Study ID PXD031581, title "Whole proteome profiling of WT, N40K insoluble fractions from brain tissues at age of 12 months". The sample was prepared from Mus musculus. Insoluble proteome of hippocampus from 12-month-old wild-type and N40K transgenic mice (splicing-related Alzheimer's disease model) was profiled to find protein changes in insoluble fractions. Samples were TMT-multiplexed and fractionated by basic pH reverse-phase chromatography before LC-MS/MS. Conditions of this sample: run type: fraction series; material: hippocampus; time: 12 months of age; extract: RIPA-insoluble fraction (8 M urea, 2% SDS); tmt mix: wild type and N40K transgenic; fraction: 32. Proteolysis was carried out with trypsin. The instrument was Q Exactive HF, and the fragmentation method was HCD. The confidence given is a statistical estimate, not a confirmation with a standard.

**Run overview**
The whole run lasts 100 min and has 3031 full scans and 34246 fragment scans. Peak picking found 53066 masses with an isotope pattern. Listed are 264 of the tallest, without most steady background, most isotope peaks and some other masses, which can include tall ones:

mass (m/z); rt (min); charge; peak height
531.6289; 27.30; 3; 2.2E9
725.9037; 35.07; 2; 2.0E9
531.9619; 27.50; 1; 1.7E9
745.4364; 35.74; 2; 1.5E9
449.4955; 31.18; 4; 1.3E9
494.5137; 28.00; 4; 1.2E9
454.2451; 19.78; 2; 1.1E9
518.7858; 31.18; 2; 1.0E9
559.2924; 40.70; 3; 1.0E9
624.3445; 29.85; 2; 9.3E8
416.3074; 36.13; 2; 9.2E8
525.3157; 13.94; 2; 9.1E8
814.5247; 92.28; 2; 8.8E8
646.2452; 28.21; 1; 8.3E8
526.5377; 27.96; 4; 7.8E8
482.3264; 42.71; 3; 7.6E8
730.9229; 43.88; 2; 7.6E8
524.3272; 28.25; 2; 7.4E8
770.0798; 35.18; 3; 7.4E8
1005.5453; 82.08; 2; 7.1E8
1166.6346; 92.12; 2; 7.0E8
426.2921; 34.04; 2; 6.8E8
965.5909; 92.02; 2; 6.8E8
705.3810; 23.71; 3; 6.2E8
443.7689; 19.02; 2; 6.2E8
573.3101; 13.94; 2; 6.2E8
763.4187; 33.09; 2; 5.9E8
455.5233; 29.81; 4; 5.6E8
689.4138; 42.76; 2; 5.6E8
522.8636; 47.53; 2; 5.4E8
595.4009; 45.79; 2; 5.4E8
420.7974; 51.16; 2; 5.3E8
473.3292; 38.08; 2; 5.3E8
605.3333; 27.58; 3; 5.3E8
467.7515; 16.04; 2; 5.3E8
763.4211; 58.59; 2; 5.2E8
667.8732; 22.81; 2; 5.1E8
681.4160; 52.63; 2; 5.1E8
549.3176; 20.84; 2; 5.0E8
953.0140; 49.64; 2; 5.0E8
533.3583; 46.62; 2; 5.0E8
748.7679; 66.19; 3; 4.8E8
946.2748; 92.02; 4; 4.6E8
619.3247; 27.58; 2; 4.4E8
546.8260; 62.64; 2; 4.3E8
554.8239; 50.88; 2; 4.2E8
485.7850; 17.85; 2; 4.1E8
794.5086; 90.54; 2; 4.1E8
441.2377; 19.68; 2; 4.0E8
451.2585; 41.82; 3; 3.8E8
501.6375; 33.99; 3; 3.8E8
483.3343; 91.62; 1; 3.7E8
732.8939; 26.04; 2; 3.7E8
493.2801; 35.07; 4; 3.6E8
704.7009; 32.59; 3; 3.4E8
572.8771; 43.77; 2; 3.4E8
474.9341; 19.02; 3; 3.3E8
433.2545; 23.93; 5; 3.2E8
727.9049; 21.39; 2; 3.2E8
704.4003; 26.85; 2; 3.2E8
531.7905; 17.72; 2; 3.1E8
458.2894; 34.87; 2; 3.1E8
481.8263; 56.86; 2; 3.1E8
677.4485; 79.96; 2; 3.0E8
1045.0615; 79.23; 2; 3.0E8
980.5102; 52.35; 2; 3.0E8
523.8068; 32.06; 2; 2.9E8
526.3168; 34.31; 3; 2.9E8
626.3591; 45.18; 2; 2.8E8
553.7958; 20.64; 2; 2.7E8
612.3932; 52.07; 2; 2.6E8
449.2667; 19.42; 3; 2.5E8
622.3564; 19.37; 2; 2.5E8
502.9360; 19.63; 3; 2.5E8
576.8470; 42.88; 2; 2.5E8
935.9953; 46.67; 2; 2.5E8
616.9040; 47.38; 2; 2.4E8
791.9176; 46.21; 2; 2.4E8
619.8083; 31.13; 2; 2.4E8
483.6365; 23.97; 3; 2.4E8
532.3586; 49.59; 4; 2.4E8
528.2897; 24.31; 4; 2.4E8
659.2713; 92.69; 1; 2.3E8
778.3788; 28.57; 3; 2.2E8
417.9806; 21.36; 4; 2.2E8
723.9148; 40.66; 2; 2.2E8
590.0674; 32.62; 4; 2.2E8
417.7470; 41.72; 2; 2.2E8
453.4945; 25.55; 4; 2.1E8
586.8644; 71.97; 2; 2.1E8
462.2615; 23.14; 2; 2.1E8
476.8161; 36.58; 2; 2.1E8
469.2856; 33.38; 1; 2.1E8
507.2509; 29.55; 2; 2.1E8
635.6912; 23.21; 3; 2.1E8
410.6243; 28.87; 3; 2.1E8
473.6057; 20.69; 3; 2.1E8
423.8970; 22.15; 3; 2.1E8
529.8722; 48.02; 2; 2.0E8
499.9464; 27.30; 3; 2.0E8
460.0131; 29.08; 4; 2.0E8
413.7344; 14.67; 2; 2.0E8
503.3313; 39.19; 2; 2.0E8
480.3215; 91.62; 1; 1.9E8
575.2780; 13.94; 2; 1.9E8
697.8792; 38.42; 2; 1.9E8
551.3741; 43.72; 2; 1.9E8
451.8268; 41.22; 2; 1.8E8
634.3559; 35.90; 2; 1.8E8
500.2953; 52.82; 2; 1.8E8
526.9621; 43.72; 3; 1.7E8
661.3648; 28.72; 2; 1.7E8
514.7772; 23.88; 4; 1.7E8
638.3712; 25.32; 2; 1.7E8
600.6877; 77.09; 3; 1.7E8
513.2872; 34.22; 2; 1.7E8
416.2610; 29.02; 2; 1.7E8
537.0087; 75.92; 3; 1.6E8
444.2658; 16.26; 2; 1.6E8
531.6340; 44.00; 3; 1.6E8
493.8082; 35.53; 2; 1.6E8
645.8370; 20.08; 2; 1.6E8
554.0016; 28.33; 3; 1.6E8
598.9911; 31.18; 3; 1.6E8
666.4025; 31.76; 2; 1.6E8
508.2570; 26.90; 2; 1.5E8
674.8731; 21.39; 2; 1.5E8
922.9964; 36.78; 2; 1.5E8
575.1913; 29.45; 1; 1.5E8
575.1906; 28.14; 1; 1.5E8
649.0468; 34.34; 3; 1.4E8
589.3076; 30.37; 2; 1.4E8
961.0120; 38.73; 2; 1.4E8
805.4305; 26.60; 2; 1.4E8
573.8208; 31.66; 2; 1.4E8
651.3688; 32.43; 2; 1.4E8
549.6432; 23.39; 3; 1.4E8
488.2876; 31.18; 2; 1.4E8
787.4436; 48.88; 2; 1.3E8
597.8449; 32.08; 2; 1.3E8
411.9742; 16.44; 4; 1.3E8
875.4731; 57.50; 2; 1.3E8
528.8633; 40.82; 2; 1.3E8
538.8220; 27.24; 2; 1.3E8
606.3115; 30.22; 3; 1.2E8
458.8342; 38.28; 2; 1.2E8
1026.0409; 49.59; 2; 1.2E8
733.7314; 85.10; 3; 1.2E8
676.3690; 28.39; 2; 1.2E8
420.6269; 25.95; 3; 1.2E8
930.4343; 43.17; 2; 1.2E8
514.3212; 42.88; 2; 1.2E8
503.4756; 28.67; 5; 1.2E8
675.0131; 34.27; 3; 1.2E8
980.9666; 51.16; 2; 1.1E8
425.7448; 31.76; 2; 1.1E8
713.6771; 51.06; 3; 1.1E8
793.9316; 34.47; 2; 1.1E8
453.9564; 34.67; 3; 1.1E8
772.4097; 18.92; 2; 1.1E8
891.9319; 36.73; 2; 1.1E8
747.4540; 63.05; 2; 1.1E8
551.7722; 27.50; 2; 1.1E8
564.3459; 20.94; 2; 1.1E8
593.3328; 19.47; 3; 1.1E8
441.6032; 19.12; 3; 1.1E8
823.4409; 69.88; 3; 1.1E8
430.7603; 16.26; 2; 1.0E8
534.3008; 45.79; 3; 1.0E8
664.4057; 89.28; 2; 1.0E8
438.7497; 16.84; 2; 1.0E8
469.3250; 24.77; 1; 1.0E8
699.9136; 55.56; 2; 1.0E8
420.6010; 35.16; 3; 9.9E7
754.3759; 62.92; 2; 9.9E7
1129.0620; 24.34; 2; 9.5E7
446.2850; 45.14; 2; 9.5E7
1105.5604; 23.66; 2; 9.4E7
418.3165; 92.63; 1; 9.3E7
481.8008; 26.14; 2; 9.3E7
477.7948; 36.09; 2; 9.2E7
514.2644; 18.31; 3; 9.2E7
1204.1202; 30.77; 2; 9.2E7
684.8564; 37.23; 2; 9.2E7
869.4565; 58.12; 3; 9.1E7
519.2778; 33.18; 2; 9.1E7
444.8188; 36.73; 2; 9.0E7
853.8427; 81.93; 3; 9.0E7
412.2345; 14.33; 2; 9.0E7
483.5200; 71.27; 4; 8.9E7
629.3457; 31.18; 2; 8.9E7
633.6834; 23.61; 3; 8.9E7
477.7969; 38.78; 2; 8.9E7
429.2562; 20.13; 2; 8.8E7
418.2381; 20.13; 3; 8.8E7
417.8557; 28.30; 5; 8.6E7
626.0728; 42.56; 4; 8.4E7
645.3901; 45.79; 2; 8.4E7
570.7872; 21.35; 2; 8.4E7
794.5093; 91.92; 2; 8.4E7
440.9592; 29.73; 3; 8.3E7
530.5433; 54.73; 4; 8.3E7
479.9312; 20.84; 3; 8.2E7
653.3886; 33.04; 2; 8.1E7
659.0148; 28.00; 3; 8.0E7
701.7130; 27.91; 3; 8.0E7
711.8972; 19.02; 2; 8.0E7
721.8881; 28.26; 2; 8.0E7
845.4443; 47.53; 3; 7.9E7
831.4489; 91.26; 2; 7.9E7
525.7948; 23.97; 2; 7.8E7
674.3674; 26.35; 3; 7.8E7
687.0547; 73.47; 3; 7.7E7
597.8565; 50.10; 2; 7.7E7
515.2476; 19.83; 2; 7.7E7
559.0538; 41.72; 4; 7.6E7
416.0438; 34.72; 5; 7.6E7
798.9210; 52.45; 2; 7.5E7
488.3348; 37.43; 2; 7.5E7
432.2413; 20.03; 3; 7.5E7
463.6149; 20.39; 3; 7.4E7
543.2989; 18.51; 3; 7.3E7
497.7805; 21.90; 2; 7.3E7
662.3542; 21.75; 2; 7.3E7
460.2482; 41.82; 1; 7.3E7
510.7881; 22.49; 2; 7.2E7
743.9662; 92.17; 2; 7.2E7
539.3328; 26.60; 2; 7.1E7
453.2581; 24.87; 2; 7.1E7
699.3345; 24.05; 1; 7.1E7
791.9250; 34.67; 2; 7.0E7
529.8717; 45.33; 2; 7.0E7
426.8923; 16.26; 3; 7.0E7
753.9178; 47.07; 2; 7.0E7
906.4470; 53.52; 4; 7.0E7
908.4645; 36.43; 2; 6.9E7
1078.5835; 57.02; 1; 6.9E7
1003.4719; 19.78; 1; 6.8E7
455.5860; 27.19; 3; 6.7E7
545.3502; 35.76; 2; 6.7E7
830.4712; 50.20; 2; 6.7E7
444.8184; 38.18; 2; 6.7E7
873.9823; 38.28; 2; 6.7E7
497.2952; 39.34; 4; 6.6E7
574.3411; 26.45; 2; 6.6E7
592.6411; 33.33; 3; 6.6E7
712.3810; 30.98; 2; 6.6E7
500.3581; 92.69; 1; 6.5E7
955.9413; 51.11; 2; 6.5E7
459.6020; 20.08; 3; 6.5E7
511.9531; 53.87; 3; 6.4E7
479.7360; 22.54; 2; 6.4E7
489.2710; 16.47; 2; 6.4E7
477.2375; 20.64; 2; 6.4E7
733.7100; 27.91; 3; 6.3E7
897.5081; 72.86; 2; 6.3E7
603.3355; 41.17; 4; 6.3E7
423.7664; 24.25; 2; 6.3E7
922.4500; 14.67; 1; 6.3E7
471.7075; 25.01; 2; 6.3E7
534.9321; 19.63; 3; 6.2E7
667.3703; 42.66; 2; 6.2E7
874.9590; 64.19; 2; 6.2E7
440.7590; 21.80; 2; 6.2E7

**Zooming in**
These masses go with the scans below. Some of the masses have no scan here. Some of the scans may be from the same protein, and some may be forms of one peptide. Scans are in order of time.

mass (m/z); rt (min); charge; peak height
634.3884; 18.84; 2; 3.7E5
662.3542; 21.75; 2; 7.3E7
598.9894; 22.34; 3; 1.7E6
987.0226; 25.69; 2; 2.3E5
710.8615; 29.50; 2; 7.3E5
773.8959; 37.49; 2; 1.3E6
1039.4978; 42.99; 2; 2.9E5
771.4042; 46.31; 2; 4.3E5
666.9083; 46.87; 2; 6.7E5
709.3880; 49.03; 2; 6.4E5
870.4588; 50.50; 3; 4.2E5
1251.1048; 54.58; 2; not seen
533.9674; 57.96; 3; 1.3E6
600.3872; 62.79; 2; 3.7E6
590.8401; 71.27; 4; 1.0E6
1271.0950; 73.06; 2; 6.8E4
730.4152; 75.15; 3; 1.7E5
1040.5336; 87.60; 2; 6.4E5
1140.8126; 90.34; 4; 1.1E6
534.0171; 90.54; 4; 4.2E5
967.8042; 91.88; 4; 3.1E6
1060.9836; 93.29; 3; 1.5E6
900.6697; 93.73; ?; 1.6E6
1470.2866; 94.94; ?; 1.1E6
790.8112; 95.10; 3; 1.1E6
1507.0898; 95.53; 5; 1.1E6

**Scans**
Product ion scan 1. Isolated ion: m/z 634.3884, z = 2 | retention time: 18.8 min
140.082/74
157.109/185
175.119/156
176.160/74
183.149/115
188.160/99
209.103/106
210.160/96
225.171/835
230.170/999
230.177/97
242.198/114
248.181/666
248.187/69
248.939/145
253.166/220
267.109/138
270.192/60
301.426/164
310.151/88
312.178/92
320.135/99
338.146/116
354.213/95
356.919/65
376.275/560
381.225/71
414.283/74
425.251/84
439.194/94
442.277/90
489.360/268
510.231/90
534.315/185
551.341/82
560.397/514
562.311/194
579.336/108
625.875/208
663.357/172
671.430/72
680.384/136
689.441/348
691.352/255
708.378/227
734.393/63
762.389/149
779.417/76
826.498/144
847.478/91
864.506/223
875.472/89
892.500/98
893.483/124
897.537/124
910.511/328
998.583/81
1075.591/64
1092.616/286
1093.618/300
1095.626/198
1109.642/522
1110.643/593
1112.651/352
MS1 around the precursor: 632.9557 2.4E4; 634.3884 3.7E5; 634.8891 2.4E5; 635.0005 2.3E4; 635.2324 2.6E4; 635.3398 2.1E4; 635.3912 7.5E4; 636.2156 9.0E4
Matched peaks:
* 376.28 = y1 +K(+229.16)
* 489.36 = y2 +L
* 560.40 = y3 +A
* 689.44 = y4 +E
* 826.50 = y5 +H
* 897.54 = y6 +A
* 998.58 = y7 +T
* 270.19 = b2 +RI
* 442.28 = b4 +TA
* 579.34 = b5 +H
* 708.38 = b6 +E
* 779.42 = b7 +A
* 892.50 = b8 +L
* 671.43 = y4-H2O
* 253.17 = b2-NH3
* 354.21 = b3-NH3
* 425.25 = b4-NH3
* 562.31 = b5-NH3
* 691.35 = b6-NH3
* 762.39 = b7-NH3
* 875.47 = b8-NH3
* 242.20 = a2
* 414.28 = a4
* 551.34 = a5
* 680.38 = a6
* 864.51 = a8
* 625.88 = precursor-NH3++
* 310.15 = internal TAH
* 320.14 = internal AHE-H2O
* 338.15 = internal AHE
* 439.19 = internal TAHE
* 230.17 = cleaved tag
Best hit: RITAHEALK(+229.16)
Certainty: 0.99
Source protein: Calcium/calmodulin-dependent protein kinase type II subunit beta (Camk2b, P28652)

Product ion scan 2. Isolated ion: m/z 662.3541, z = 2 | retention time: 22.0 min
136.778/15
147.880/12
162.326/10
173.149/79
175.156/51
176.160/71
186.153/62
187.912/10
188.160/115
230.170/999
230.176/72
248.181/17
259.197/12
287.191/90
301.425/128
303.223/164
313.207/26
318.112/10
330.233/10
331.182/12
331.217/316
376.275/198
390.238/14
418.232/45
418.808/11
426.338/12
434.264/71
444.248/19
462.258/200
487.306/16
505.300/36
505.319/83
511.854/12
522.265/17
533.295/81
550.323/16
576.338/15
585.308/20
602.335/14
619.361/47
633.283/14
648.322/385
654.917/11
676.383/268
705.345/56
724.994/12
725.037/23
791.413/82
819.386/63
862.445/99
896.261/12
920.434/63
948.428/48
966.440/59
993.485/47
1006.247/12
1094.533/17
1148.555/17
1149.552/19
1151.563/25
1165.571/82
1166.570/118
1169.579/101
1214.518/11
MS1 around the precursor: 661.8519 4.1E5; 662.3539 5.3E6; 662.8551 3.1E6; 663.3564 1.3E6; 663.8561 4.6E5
Matched peaks:
* 376.28 = y1 +K(+229.16)
* 505.32 = y2 +E
* 619.36 = y3 +N
* 676.38 = y4 +G
* 791.41 = y5 +D
* 862.45 = y6 +A
* 993.49 = y7 +M
* 331.22 = b1 +(+229.16)-T
* 462.26 = b2 +M
* 533.30 = b3 +A
* 648.32 = b4 +D
* 705.35 = b5 +G
* 819.39 = b6 +N
* 948.43 = b7 +E
* 487.31 = y2-H2O
* 602.34 = y3-NH3
* 444.25 = b2-H2O
* 303.22 = a1
* 434.26 = a2
* 505.30 = a3
* 920.43 = a7
* 318.11 = internal MAD
* 230.17 = cleaved tag
Best hit: (+229.16)-TMADGNEK(+229.16)
Certainty: 0.99
Source protein: 14-3-3 protein eta (Ywhah, P68510)

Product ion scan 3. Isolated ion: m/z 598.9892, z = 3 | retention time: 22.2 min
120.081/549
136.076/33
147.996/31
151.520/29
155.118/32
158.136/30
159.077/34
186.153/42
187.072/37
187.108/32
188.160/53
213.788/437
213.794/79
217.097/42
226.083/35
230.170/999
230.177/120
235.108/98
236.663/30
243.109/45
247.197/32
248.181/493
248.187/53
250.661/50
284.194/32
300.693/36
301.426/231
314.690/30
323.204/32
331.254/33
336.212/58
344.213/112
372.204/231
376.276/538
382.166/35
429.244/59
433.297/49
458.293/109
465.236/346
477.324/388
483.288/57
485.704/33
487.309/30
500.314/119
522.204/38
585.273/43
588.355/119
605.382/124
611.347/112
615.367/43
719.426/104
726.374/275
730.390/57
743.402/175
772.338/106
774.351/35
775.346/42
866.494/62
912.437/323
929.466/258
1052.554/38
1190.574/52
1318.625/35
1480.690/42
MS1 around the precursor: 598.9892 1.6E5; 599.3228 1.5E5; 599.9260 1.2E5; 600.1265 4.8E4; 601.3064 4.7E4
Matched peaks:
* 376.28 = y1 +K(+229.16)
* 477.32 = y2 +T
* 605.38 = y3 +Q
* 719.43 = y4 +N
* 866.49 = y5 +F
* 1052.55 = y7 +AD
* 726.37 = y10++ +RQD
* 344.21 = b1 +(+229.16)-N
* 500.31 = b2 +R
* 250.66 = b2++
* 314.69 = b3++ +Q
* 743.40 = b4 +D
* 372.20 = b4++
* 929.47 = b6 +AD
* 465.24 = b6++
* 1190.57 = b8 +FN
* 1318.63 = b9 +Q
* 588.36 = y3-NH3
* 483.29 = b2-NH3
* 611.35 = b3-NH3
* 912.44 = b6-NH3
* 159.08 = internal DA-CO
* 187.07 = internal DA
* 243.11 = internal NQ
* 120.08 = imm F
* 230.17 = cleaved tag
Best hit: (+229.16)-NRQDADFNQTK(+229.16)
Certainty: 0.99
Source protein: BCLAF1 and THRAP3 family member 3 (Bclaf3, A2AG58)

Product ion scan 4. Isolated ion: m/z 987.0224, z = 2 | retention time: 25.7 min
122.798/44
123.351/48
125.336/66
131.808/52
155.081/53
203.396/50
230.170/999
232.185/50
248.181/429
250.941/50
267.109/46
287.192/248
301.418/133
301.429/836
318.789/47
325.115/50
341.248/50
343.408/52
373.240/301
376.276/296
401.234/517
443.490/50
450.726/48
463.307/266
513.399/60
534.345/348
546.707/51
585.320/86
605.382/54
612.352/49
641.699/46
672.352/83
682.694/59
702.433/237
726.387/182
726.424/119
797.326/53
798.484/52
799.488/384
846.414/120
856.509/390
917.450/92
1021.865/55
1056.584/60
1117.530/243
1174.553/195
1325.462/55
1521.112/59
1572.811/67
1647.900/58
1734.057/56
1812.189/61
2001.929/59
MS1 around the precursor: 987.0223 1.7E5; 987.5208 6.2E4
Matched peaks:
* 376.28 = y1 +K(+229.16)
* 463.31 = y2 +S
* 534.35 = y3 +A
* 605.38 = y4 +A
* 702.43 = y5 +P
* 799.49 = y6 +P
* 856.51 = y7 +G
* 1056.58 = y9 +AE
* 1572.81 = y15
* 287.19 = b1 +(+229.16)-G
* 401.23 = b2 +N
* 585.32 = b4 +PS
* 672.35 = b5 +S
* 846.41 = b7 +SS
* 917.45 = b8 +A
* 1117.53 = b10 +AE
* 1174.55 = b11 +G
* 373.24 = a2
* 155.08 = internal GP
* 230.17 = cleaved tag
Best hit: (+229.16)-GNPSSSSAAEGPPAASK(+229.16)
Certainty: 0.99
Source protein: Protein Largen (Prr16, A3KMN5)

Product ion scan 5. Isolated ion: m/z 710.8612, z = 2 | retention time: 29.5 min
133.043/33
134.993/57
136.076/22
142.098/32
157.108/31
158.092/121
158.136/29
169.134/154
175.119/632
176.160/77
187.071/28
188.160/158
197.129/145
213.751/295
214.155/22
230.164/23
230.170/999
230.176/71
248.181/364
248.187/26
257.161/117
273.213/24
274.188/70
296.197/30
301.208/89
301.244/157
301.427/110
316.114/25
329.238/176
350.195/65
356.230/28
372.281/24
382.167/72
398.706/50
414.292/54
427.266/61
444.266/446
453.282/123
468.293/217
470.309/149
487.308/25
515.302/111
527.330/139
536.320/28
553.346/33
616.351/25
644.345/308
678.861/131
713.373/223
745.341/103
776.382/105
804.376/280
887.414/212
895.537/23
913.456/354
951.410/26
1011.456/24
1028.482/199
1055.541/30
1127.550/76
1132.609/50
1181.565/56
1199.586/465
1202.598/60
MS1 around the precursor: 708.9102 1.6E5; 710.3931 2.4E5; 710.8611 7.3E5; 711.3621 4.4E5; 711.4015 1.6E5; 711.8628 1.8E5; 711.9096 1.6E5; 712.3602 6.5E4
Matched peaks:
* 175.12 = y1 +R
* 274.19 = y2 +V
* 470.31 = y4 +PV
* 329.24 = b1 +(+229.16)-V
* 444.27 = b2 +D
* 515.30 = b3 +A
* 644.35 = b4 +E
* 804.38 = b5 +C(+57.02)
* 951.41 = b6 +M(+15.99)
* 157.11 = y1-H2O
* 158.09 = y1-NH3
* 257.16 = y2-NH3
* 356.23 = y3-NH3
* 453.28 = y4-NH3
* 553.35 = y5-CH4SO
* 713.37 = y6-CH4SO
* 913.46 = y8-CH4SO
* 1028.48 = y9-CH4SO
* 887.41 = b6-CH4SO
* 301.24 = a1
* 487.31 = a3
* 616.35 = a4
* 776.38 = a5
* 678.86 = precursor-CH4SO++
* 296.20 = internal PVV
* 316.11 = internal DAE
* 133.04 = imm C(cam)
* 230.17 = cleaved tag
Best hit: (+229.16)-VDAEC(+57.02)M(+15.99)PVVR
Certainty: 0.99
Source protein: Galectin-3-binding protein (Lgals3bp, Q07797)

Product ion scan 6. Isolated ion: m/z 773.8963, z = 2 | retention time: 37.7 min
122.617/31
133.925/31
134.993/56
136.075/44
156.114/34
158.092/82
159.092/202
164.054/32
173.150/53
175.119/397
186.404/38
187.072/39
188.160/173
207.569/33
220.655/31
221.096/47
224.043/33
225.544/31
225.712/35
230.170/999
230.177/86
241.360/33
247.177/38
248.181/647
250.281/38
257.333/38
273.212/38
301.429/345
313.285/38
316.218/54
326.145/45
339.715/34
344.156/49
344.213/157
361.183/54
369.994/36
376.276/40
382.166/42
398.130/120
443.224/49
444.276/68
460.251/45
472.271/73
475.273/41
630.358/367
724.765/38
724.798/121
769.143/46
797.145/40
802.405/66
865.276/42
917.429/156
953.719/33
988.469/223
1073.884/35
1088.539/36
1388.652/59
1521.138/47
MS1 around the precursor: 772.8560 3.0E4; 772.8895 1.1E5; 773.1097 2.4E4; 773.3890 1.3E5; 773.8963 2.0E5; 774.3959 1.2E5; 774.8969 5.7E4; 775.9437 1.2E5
Matched peaks:
* 175.12 = y1 +R
* 361.18 = y3 +GE
* 460.25 = y4 +V
* 630.36 = y6 +AV
* 344.21 = b1 +(+229.16)-N
* 472.27 = b2 +Q
* 802.41 = b5 +SWG
* 917.43 = b6 +D
* 988.47 = b7 +A
* 158.09 = y1-NH3
* 344.16 = y3-NH3
* 443.22 = y4-NH3
* 316.22 = a1
* 444.28 = a2
* 159.09 = imm W
* 230.17 = cleaved tag
Best hit: (+229.16)-NQSWGDAVVGER
Certainty: 0.99
Source protein: Protein transport protein Sec16A (Sec16a, E9QAT4)

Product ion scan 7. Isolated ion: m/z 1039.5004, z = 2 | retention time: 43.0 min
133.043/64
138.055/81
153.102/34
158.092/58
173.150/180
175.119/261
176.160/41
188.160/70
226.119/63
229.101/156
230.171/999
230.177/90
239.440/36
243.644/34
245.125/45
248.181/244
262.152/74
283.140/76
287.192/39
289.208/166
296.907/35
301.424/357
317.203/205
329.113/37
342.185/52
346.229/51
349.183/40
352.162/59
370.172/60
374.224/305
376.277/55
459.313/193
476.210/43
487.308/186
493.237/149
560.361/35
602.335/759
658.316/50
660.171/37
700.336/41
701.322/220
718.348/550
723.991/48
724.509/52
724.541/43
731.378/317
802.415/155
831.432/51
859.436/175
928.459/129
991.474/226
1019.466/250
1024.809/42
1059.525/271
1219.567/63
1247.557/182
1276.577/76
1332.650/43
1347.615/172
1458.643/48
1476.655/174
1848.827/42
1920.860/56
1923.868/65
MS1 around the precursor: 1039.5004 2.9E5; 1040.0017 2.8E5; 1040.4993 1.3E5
Matched peaks:
* 175.12 = y1 +R
* 262.15 = y2 +S
* 349.18 = y3 +S
* 493.24 = y5 +GS
* 718.35 = y7 +PQ
* 831.43 = y8 +L
* 1059.53 = y10 +PM
* 1219.57 = y11 +C(+57.02)
* 1276.58 = y12 +G
* 1347.62 = y13 +A
* 1476.66 = y14 +E
* 317.20 = b1 +(+229.16)-S
* 374.22 = b2 +G
* 487.31 = b3 +L
* 602.34 = b4 +D
* 731.38 = b5 +E
* 802.42 = b6 +A
* 859.44 = b7 +G
* 1019.47 = b8 +C(+57.02)
* 1247.56 = b10 +PM
* 158.09 = y1-NH3
* 245.13 = y2-NH3
* 476.21 = y5-NH3
* 700.34 = y7-H2O
* 701.32 = y7-NH3
* 1458.64 = y14-H2O
* 289.21 = a1
* 346.23 = a2
* 459.31 = a3
* 991.47 = a8
* 226.12 = internal PQ
* 229.10 = internal PM
* 283.14 = internal PQG
* 342.19 = internal PML
* 370.17 = internal PQGS
* 133.04 = imm C(cam)
* 230.17 = cleaved tag
Best hit: (+229.16)-SGLDEAGC(+57.02)PMLPQGSSSR
Certainty: 0.99
Source protein: Pericentrin (Pcnt, P48725)

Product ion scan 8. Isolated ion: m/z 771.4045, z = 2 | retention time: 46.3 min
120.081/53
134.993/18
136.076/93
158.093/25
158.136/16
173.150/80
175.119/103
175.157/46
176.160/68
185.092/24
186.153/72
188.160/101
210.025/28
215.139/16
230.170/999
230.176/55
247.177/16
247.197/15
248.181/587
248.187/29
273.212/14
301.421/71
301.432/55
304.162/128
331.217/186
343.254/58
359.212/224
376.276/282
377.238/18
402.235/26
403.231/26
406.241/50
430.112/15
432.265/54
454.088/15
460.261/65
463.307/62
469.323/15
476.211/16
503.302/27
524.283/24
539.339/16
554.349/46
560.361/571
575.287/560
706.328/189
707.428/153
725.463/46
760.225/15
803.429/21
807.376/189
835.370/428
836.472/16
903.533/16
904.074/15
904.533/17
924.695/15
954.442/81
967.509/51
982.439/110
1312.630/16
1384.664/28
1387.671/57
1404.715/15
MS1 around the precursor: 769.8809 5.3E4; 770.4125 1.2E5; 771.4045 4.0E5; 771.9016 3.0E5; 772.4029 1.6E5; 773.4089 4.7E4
Matched peaks:
* 376.28 = y1 +K(+229.16)
* 463.31 = y2 +S
* 560.36 = y3 +P
* 707.43 = y4 +F
* 836.47 = y5 +E
* 967.51 = y6 +M
* 359.21 = b1 +(+229.16)-E
* 460.26 = b2 +T
* 575.29 = b3 +D
* 706.33 = b4 +M
* 835.37 = b5 +E
* 982.44 = b6 +F
* 331.22 = a1
* 432.27 = a2
* 807.38 = a5
* 954.44 = a6
* 185.09 = internal PS
* 120.08 = imm F
* 230.17 = cleaved tag
Best hit: (+229.16)-ETDMEFPSK(+229.16)
Certainty: 0.99
Source protein: E3 SUMO-protein ligase RanBP2 (Ranbp2, Q9ERU9)

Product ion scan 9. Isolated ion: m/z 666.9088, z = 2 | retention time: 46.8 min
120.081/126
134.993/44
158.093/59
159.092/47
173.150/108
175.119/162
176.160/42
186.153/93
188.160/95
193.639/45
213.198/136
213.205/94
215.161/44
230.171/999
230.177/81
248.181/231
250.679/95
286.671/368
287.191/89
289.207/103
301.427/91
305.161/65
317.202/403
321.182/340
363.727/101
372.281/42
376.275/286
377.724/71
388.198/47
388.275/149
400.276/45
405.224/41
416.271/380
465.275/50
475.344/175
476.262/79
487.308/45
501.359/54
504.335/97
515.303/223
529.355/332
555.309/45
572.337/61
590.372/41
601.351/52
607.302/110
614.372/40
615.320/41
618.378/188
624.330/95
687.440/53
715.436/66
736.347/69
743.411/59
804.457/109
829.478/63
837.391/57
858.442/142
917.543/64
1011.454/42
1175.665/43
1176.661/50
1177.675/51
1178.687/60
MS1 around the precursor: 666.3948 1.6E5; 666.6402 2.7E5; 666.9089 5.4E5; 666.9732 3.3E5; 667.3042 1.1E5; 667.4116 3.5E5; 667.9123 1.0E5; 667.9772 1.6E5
Matched peaks:
* 376.28 = y1 +K(+229.16)
* 504.34 = y2 +Q
* 618.38 = y3 +N
* 804.46 = y4 +W
* 917.54 = y5 +L
* 317.20 = b1 +(+229.16)-S
* 416.27 = b2 +V
* 529.36 = b3 +L
* 715.44 = b4 +W
* 829.48 = b5 +N
* 487.31 = y2-NH3
* 601.35 = y3-NH3
* 289.21 = a1
* 388.28 = a2
* 501.36 = a3
* 687.44 = a4
* 159.09 = imm W
* 230.17 = cleaved tag
Best hit: (+229.16)-SVLWNQK(+229.16)
Certainty: 0.99
Source protein: Pericentrin (Pcnt, P48725)
Probably mixed in: (+229.16)-GLDVEDVK(+229.16), 2+, precursor 666.89. Ions: b2 400.28, y2 475.34, b3 515.30, y3 590.37, b4 614.37, b5 743.41, b6 858.44

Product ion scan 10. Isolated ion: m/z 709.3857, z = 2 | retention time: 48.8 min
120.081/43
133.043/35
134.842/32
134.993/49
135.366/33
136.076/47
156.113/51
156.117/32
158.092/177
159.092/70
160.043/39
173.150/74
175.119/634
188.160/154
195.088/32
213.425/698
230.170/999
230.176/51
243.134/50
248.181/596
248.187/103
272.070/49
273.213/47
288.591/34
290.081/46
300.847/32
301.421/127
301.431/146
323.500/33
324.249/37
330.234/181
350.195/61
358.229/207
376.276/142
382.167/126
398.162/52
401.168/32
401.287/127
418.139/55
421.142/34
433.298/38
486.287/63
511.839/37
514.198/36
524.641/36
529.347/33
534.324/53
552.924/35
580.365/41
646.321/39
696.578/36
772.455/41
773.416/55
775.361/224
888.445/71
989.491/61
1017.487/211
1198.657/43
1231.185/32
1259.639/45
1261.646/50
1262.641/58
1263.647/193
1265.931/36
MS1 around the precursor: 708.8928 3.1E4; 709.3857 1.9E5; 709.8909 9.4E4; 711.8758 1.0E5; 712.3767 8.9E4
Matched peaks:
* 175.12 = y1 +R
* 401.29 = y3 +LL
* 772.46 = y6 +ELE
* 358.23 = b1 +(+229.16)-Q
* 486.29 = b2 +Q
* 646.32 = b3 +C(+57.02)
* 775.36 = b4 +E
* 888.45 = b5 +L
* 1017.49 = b6 +E
* 158.09 = y1-NH3
* 330.23 = a1
* 989.49 = a6
* 418.14 = internal QC(+57.02)E
* 133.04 = imm C(cam)
* 230.17 = cleaved tag
Best hit: (+229.16)-QQC(+57.02)ELELLR
Certainty: 0.99
Source protein: Pericentrin (Pcnt, P48725)

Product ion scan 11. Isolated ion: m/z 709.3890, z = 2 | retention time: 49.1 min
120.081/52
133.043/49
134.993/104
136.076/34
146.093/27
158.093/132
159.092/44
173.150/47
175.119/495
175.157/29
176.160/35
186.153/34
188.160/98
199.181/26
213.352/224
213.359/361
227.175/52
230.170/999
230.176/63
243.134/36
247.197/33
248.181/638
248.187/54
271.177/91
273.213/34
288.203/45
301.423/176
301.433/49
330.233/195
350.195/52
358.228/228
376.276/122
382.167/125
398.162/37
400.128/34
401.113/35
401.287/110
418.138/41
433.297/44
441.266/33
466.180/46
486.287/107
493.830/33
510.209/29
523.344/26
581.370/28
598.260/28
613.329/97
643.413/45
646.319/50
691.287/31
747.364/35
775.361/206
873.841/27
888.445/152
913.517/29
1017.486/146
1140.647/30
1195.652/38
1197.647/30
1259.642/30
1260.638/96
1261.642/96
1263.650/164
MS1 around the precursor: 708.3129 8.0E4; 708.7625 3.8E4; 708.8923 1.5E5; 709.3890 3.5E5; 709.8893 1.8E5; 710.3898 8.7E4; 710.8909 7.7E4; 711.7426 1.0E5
Same precursor as scan 10 and at about the same time. The peaks in common include scan 10's b1, b2, b3, b4, b5, b6, y1 and y3.
Matched peaks:
* 175.12 = y1 +R
* 288.20 = y2 +L
* 401.29 = y3 +L
* 643.41 = y5 +LE
* 358.23 = b1 +(+229.16)-Q
* 486.29 = b2 +Q
* 646.32 = b3 +C(+57.02)
* 775.36 = b4 +E
* 888.45 = b5 +L
* 1017.49 = b6 +E
* 158.09 = y1-NH3
* 271.18 = y2-NH3
* 330.23 = a1
* 747.36 = a4
* 400.13 = internal QC(+57.02)E-H2O
* 418.14 = internal QC(+57.02)E
* 133.04 = imm C(cam)
* 230.17 = cleaved tag
Best hit: (+229.16)-QQC(+57.02)ELELLR
Certainty: 0.99
Source protein: Pericentrin (Pcnt, P48725)

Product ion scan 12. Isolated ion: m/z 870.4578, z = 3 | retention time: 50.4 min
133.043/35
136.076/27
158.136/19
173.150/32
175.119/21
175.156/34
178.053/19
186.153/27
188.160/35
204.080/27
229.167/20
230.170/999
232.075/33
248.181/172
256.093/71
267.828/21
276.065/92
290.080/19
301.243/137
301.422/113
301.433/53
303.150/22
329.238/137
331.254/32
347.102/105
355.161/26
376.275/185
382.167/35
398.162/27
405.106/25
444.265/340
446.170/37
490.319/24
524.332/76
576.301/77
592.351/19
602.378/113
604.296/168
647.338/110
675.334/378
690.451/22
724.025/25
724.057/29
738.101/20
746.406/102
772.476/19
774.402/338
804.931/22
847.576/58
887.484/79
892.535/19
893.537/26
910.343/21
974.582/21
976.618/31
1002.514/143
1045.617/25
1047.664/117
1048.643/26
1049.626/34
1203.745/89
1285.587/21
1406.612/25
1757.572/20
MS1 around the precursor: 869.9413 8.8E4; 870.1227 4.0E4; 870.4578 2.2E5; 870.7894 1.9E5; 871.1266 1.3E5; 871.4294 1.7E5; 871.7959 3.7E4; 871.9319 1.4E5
Matched peaks:
* 376.28 = y1 +K(+229.16)
* 847.58 = y3 +NK(+229.16)
* 976.62 = y4 +E
* 1047.66 = y5 +A
* 524.33 = y5++
* 1203.75 = y7 +GV
* 602.38 = y7++
* 329.24 = b1 +(+229.16)-V
* 444.27 = b2 +D
* 604.30 = b3 +C(+57.02)
* 675.33 = b4 +A
* 774.40 = b5 +V
* 887.48 = b6 +L
* 1002.51 = b7 +D
* 1406.61 = b10 +C(+57.02)ED
* 301.24 = a1
* 576.30 = a3
* 647.34 = a4
* 746.41 = a5
* 204.08 = internal C(+57.02)A-CO
* 232.08 = internal C(+57.02)A
* 276.07 = internal DC(+57.02)
* 290.08 = internal C(+57.02)E
* 347.10 = internal DC(+57.02)A
* 405.11 = internal DC(+57.02)E
* 446.17 = internal DC(+57.02)AV
* 133.04 = imm C(cam)
* 230.17 = cleaved tag
Best hit: (+229.16)-VDC(+57.02)AVLDC(+57.02)EDGVAENK(+229.16)K(+229.16)
Certainty: 0.99
Source protein: Citramalyl-CoA lyase, mitochondrial (Clybl, Q8R4N0)

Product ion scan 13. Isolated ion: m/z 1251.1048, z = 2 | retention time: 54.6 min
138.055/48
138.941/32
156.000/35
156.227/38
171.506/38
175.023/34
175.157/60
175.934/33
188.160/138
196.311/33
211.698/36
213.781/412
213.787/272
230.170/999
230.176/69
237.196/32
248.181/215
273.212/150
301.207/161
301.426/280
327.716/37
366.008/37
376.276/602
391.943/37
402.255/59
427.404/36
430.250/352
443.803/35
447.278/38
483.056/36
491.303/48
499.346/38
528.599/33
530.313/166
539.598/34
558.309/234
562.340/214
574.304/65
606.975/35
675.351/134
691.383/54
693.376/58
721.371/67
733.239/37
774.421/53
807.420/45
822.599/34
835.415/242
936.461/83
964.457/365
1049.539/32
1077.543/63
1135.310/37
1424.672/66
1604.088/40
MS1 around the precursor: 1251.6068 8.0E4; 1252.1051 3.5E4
Matched peaks:
* 376.28 = y1 +K(+229.16)
* 491.30 = y2 +D
* 562.34 = y3 +A
* 691.38 = y4 +E
* 1424.67 = y10
* 301.21 = b1 +(+229.16)-A
* 430.25 = b2 +E
* 558.31 = b3 +Q
* 721.37 = b4 +Y
* 835.42 = b5 +N
* 964.46 = b6 +E
* 1077.54 = b7 +I
* 273.21 = a1
* 402.26 = a2
* 530.31 = a3
* 693.38 = a4
* 807.42 = a5
* 936.46 = a6
* 230.17 = cleaved tag
Best hit: (+229.16)-AEQYNEILTQC(+57.02)C(+57.02)AEADK(+229.16)
Certainty: 0.99
Source protein: Albumin (Alb, P07724)

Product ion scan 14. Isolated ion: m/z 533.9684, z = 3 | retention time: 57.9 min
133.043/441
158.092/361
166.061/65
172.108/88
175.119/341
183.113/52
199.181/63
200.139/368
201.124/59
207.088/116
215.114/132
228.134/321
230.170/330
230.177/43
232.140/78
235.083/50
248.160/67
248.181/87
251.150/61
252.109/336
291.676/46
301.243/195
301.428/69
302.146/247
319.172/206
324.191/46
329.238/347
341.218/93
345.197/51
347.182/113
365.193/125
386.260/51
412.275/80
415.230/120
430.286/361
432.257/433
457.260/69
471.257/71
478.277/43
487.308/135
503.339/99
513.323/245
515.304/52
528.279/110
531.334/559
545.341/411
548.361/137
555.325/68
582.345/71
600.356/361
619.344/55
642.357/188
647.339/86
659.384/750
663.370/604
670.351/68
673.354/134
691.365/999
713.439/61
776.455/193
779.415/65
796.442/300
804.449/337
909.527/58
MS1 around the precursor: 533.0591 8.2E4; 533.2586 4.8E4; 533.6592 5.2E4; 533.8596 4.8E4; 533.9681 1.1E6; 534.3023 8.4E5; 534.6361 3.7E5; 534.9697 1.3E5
Matched peaks:
* 175.12 = y1 +R
* 232.14 = y2 +G
* 319.17 = y3 +S
* 432.26 = y4 +L
* 545.34 = y5 +I
* 659.38 = y6 +N
* 796.44 = y7 +H
* 909.53 = y8 +I
* 329.24 = b1 +(+229.16)-V
* 430.29 = b2 +T
* 531.33 = b3 +T
* 691.37 = b4 +C(+57.02)
* 804.45 = b5 +I
* 471.26 = b6++ +H
* 528.28 = b7++ +N
* 158.09 = y1-NH3
* 215.11 = y2-NH3
* 302.15 = y3-NH3
* 415.23 = y4-NH3
* 642.36 = y6-NH3
* 779.42 = y7-NH3
* 412.28 = b2-H2O
* 513.32 = b3-H2O
* 673.35 = b4-H2O
* 301.24 = a1
* 503.34 = a3
* 663.37 = a4
* 776.46 = a5
* 183.11 = internal LS-H2O
* 200.14 = internal NI-CO
* 201.12 = internal LS
* 228.13 = internal NI
* 251.15 = internal IH
* 252.11 = internal HN
* 341.22 = internal NIL
* 365.19 = internal IHN
* 478.28 = internal IHNI
* 133.04 = imm C(cam)
* 230.17 = cleaved tag
Best hit: (+229.16)-VTTC(+57.02)IHNILSGR
Certainty: 0.99
Source protein: Oxysterol-binding protein-related protein 6 (Osbpl6, Q8BXR9)

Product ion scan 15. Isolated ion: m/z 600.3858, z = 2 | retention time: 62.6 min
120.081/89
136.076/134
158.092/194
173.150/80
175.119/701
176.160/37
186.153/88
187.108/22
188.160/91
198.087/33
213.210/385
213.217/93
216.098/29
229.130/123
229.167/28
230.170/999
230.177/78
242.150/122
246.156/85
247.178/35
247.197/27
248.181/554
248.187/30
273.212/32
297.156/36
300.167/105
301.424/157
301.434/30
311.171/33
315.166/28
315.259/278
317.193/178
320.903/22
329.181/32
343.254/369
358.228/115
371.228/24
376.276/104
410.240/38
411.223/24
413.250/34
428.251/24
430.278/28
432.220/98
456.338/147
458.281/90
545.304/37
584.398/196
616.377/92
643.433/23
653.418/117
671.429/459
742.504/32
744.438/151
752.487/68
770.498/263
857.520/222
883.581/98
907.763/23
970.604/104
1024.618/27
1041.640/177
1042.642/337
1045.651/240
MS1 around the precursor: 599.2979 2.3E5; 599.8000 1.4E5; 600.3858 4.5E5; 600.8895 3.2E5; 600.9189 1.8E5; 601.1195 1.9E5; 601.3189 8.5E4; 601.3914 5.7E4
Matched peaks:
* 175.12 = y1 +R
* 246.16 = y2 +A
* 317.19 = y3 +A
* 430.28 = y4 +I
* 616.38 = y6 +SV
* 744.44 = y7 +Q
* 857.52 = y8 +I
* 343.25 = b1 +(+229.16)-L
* 456.34 = b2 +I
* 584.40 = b3 +Q
* 671.43 = b4 +S
* 770.50 = b5 +V
* 883.58 = b6 +I
* 158.09 = y1-NH3
* 229.13 = y2-NH3
* 300.17 = y3-NH3
* 413.25 = y4-NH3
* 653.42 = b4-H2O
* 752.49 = b5-H2O
* 315.26 = a1
* 643.43 = a4
* 742.50 = a5
* 187.11 = internal SV
* 198.09 = internal QS-H2O
* 216.10 = internal QS
* 242.15 = internal IQ
* 297.16 = internal QSV-H2O
* 311.17 = internal IQS-H2O
* 315.17 = internal QSV
* 329.18 = internal IQS
* 371.23 = internal SVIA
* 428.25 = internal IQSV
* 230.17 = cleaved tag
Best hit: (+229.16)-LIQSVIAAR
Certainty: 0.99
Source protein: NAD(+) hydrolase SARM1 (Sarm1, Q6PDS3)

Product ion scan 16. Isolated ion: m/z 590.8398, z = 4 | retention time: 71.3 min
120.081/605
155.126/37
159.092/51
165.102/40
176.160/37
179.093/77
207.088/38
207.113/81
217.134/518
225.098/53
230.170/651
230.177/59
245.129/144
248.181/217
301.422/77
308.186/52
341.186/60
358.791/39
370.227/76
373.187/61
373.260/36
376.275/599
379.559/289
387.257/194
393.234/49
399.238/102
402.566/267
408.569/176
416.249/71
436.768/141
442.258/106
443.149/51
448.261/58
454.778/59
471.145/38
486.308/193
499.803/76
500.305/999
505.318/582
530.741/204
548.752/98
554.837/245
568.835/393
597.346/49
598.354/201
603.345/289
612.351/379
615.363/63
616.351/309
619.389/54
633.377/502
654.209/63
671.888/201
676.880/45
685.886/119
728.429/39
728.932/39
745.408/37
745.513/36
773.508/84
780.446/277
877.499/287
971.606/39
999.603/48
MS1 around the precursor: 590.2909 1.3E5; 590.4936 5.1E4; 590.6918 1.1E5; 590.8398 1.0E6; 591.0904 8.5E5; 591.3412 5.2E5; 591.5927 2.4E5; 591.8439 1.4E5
Matched peaks:
* 376.28 = y1 +K(+229.16)
* 505.32 = y2 +E
* 633.38 = y3 +Q
* 780.45 = y4 +F
* 877.50 = y5 +P
* 416.25 = b1 +(+229.16)-W
* 773.51 = b2 +K(+229.16)
* 387.26 = b2++
* 999.60 = b4 +PE
* 500.31 = b4++
* 568.84 = b5++ +H
* 379.56 = b5+++
* 612.35 = b6++ +S
* 408.57 = b6+++
* 685.89 = b7++ +F
* 615.36 = y3-H2O
* 616.35 = y3-NH3
* 308.19 = y3-H2O++
* 603.35 = b6-H2O++
* 676.88 = b7-H2O++
* 745.51 = a2
* 971.61 = a4
* 207.09 = internal HS-H2O
* 217.13 = internal PF-CO
* 225.10 = internal HS
* 245.13 = internal PF
* 373.19 = internal PFQ
* 120.08 = imm F
* 159.09 = imm W
* 230.17 = cleaved tag
Best hit: (+229.16)-WK(+229.16)PEHSFLPFQEK(+229.16)
Certainty: 0.99
Source protein: BCLAF1 and THRAP3 family member 3 (Bclaf3, A2AG58)

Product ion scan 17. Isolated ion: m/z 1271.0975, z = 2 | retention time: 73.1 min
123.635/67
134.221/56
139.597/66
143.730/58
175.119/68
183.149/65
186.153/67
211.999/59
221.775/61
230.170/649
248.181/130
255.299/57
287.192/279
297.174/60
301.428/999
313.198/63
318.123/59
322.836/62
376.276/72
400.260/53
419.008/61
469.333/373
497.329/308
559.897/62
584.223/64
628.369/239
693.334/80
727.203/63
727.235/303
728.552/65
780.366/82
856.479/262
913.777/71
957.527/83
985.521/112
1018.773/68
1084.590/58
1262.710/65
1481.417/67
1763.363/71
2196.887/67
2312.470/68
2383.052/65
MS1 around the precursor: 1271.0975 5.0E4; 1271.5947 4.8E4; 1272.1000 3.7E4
Matched peaks:
* 175.12 = y1 +R
* 693.33 = y6
* 780.37 = y7 +S
* 287.19 = b1 +(+229.16)-G
* 497.33 = b3 +PI
* 628.37 = b4 +M
* 856.48 = b6 +LD
* 985.52 = b7 +E
* 1084.59 = b8 +V
* 318.12 = y2-NH3
* 469.33 = a3
* 957.53 = a7
* 230.17 = cleaved tag
Best hit: (+229.16)-GPIMLDEVEC(+57.02)TGTESSLASC(+57.02)R
Certainty: 0.90
Source protein: Galectin-3-binding protein (Lgals3bp, Q07797)

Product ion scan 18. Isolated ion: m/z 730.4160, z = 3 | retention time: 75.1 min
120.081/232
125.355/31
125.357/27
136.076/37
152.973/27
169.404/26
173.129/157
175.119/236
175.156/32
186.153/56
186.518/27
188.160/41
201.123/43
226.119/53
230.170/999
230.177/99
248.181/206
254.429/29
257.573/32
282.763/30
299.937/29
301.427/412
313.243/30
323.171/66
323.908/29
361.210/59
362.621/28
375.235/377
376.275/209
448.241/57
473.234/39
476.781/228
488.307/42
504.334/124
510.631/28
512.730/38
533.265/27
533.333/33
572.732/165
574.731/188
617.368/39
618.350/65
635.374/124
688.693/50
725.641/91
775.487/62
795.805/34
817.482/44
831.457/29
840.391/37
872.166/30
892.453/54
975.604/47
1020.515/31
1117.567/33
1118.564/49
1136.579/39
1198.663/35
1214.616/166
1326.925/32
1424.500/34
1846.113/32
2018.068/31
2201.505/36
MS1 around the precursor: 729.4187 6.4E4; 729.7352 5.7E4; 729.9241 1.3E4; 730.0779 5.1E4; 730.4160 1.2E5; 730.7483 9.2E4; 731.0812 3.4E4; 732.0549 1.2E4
Matched peaks:
* 175.12 = y1 +R
* 375.24 = y3 +SL
* 892.45 = y8
* 1020.52 = y9 +Q
* 1117.57 = y10 +P
* 1214.62 = y11 +P
* 361.21 = b1 +(+229.16)-M
* 448.24 = b2 +S
* 618.35 = b4 +LG
* 975.60 = b5 +K(+229.16)
* 488.31 = b5++
* 473.23 = y4-NH3
* 533.33 = a3
* 323.17 = internal PPQ
* 230.17 = cleaved tag
Best hit: (+229.16)-MSLGK(+229.16)PPQMSLADSLR
Certainty: 0.99
Source protein: BCLAF1 and THRAP3 family member 3 (Bclaf3, A2AG58)

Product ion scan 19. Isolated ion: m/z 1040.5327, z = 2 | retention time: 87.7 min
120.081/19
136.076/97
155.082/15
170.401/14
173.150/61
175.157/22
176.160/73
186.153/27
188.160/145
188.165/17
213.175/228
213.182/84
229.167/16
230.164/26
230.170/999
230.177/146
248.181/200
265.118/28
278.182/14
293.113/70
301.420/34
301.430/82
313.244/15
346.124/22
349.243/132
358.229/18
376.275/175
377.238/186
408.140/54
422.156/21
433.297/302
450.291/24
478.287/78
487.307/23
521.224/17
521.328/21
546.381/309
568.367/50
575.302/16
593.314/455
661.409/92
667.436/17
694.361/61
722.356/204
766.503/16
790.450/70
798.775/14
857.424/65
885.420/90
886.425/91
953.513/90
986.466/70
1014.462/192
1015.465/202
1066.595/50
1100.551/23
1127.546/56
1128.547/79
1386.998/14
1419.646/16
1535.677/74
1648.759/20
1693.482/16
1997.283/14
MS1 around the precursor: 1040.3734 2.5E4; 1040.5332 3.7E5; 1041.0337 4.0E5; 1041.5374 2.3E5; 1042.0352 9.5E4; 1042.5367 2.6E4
Matched peaks:
* 376.28 = y1 +K(+229.16)
* 433.30 = y2 +G
* 546.38 = y3 +I
* 661.41 = y4 +D
* 790.45 = y5 +E
* 953.51 = y6 +Y
* 1066.60 = y7 +L
* 377.24 = b1 +(+229.16)-F
* 478.29 = b2 +T
* 593.31 = b3 +D
* 722.36 = b4 +E
* 885.42 = b5 +Y
* 1014.46 = b6 +Q(+0.98)
* 1127.55 = b7 +L
* 1419.65 = b9 +YE
* 575.30 = b3-H2O
* 349.24 = a1
* 450.29 = a2
* 694.36 = a4
* 857.42 = a5
* 986.47 = a6
* 265.12 = internal EY-CO
* 293.11 = internal EY
* 346.12 = internal TDE
* 408.14 = internal DEY
* 422.16 = internal EYQ(+0.98)
* 521.22 = internal LYED
* 120.08 = imm F
* 136.08 = imm Y
* 230.17 = cleaved tag
* 886.43 = b5 isotope
* 1015.47 = b6 isotope
Best hit: (+229.16)-FTDEYQ(+0.98)LYEDIGK(+229.16)
Certainty: 0.99
Source protein: Calcium/calmodulin-dependent protein kinase type II subunit beta (Camk2b, P28652)

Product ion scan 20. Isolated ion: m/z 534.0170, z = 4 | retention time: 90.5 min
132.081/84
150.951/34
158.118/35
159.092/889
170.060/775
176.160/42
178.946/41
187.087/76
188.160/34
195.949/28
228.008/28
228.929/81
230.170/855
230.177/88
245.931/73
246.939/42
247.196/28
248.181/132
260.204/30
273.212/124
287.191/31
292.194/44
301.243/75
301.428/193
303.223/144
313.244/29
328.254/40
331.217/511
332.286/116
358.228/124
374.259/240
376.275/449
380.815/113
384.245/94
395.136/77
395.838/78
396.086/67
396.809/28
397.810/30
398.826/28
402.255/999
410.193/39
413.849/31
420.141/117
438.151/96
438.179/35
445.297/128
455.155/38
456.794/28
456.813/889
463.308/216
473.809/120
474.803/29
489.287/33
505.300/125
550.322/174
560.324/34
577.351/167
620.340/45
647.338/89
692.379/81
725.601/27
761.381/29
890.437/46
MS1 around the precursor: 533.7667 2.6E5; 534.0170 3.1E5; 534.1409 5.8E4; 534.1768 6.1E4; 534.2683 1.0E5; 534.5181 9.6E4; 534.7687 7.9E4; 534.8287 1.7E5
Matched peaks: none made
Best hit: none found

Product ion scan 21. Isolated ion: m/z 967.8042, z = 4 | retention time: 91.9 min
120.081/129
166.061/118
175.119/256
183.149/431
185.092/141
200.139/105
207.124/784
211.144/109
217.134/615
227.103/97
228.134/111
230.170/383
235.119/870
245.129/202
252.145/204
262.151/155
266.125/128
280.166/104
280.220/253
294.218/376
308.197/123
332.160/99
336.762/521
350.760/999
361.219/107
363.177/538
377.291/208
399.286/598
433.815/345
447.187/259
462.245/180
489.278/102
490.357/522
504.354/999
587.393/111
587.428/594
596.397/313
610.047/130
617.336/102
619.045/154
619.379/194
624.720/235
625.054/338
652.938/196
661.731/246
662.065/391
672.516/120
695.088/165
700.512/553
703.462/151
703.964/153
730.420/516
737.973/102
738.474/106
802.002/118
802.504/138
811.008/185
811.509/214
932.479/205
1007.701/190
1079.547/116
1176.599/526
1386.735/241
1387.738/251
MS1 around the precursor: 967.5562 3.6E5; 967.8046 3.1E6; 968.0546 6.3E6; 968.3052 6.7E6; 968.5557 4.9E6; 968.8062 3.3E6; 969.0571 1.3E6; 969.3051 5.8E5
Matched peaks:
* 175.12 = y1 +R
* 262.15 = y2 +S
* 361.22 = y3 +V
* 489.28 = y4 +Q
* 617.34 = y5 +Q
* 730.42 = y6 +L
* 932.48 = y8 +SD
* 1079.55 = y9 +F
* 1176.60 = y10 +P
* 1386.74 = y12 +PI
* 587.43 = b1 +(+229.16)-K(+229.16)
* 294.22 = b1++
* 700.51 = b2 +L
* 350.76 = b2++
* 399.29 = b3++ +P
* 1007.70 = b5 +PL
* 504.35 = b5++
* 596.40 = b7++ +PS
* 652.94 = b8++ +L
* 703.46 = b9++ +T
* 811.01 = b11++ +SQ
* 619.05 = b13+++ +PH
* 661.73 = b14+++ +Q
* 587.39 = b7-H2O++
* 737.97 = b10-H2O++
* 802.00 = b11-H2O++
* 672.52 = a2
* 183.15 = internal LP-CO
* 185.09 = internal PS
* 200.14 = internal QV-CO
* 207.12 = internal PH-CO
* 211.14 = internal LP
* 217.13 = internal PF-CO
* 227.10 = internal EP
* 228.13 = internal QV
* 235.12 = internal PH
* 245.13 = internal PF
* 266.13 = internal HQ
* 308.20 = internal LPP
* 332.16 = internal PFS
* 363.18 = internal QPH
* 447.19 = internal PFSD
* 462.25 = internal PHQV
* 120.08 = imm F
* 230.17 = cleaved tag
* 619.38 = b13+++ isotope
* 662.07 = b14+++ isotope
* 703.96 = b9++ isotope
* 738.47 = b10-H2O++ isotope
* 802.50 = b11-H2O++ isotope
* 811.51 = b11++ isotope
* 1387.74 = y12 isotope
Best hit: (+229.16)-K(+229.16)LPPLPSLTSQPHQVLASEPIPFSDLQQVSR
Certainty: 0.99
Source protein: Ragulator complex protein LAMTOR1 (Lamtor1, Q9CQ22)

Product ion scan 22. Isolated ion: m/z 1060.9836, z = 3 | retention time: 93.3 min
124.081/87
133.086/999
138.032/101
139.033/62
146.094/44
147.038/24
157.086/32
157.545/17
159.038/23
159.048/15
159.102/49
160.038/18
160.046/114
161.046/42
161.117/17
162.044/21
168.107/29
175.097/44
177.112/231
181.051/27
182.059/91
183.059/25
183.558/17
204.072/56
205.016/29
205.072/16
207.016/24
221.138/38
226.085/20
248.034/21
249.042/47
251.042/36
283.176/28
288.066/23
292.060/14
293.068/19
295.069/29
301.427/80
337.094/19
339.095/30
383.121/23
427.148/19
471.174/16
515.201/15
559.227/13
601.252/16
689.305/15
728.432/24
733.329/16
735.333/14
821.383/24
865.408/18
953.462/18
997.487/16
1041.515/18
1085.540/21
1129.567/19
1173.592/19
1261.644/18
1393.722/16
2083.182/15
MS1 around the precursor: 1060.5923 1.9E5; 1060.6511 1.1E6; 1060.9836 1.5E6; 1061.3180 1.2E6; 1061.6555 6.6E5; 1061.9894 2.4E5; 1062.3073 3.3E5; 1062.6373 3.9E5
Matched peaks: none made
Best hit: unidentified

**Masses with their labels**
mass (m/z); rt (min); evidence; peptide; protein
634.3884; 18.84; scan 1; RITAHEALK(+229.16); Camk2b
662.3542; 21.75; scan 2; (+229.16)-TMADGNEK(+229.16); Ywhah
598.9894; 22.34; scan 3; (+229.16)-NRQDADFNQTK(+229.16); Bclaf3
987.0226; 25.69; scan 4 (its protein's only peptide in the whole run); (+229.16)-GNPSSSSAAEGPPAASK(+229.16); Prr16 (rests on one peptide)
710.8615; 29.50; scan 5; (+229.16)-VDAEC(+57.02)M(+15.99)PVVR; Lgals3bp
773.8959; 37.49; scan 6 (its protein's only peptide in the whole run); (+229.16)-NQSWGDAVVGER; Sec16a (rests on one peptide)
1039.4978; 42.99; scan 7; (+229.16)-SGLDEAGC(+57.02)PMLPQGSSSR; Pcnt
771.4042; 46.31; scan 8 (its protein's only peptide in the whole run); (+229.16)-ETDMEFPSK(+229.16); Ranbp2 (rests on one peptide)
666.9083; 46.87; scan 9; (+229.16)-SVLWNQK(+229.16); Pcnt
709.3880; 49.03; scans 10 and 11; (+229.16)-QQC(+57.02)ELELLR; Pcnt
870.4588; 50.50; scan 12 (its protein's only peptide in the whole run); (+229.16)-VDC(+57.02)AVLDC(+57.02)EDGVAENK(+229.16)K(+229.16); Clybl (rests on one peptide)
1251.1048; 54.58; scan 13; (+229.16)-AEQYNEILTQC(+57.02)C(+57.02)AEADK(+229.16); Alb
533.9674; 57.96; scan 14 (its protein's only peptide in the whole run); (+229.16)-VTTC(+57.02)IHNILSGR; Osbpl6 (rests on one peptide)
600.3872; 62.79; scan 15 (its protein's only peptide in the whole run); (+229.16)-LIQSVIAAR; Sarm1 (rests on one peptide)
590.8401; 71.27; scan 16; (+229.16)-WK(+229.16)PEHSFLPFQEK(+229.16); Bclaf3
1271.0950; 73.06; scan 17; (+229.16)-GPIMLDEVEC(+57.02)TGTESSLASC(+57.02)R; Lgals3bp
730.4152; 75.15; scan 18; (+229.16)-MSLGK(+229.16)PPQMSLADSLR; Bclaf3
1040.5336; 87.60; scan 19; (+229.16)-FTDEYQ(+0.98)LYEDIGK(+229.16); Camk2b
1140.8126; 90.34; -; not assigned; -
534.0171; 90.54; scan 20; not assigned; -
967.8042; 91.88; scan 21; (+229.16)-K(+229.16)LPPLPSLTSQPHQVLASEPIPFSDLQQVSR; Lamtor1
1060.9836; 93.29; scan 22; not assigned; -
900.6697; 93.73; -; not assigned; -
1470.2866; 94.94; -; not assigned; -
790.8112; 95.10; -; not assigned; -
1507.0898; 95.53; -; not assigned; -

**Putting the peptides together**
- Scans 1 and 19: 2 peptides of Calcium/calmodulin-dependent protein kinase type II subunit beta (Camk2b, P28652). These scans cover residues 10-22 and 260-268 of its 542 residues.
- Scans 3, 16 and 18: 3 peptides of BCLAF1 and THRAP3 family member 3 (Bclaf3, A2AG58). These scans cover residues 167-182, 256-268 and 517-527 of its 752 residues.
- Scans 5 and 17: 2 peptides of Galectin-3-binding protein (Lgals3bp, Q07797). These scans cover residues 84-104 and 197-206 of its 577 residues.
- Scans 7, 9, 10 and 11: 3 peptides of Pericentrin (Pcnt, P48725). These scans cover residues 172-180, 1164-1170 and 1394-1411 of its 2898 residues.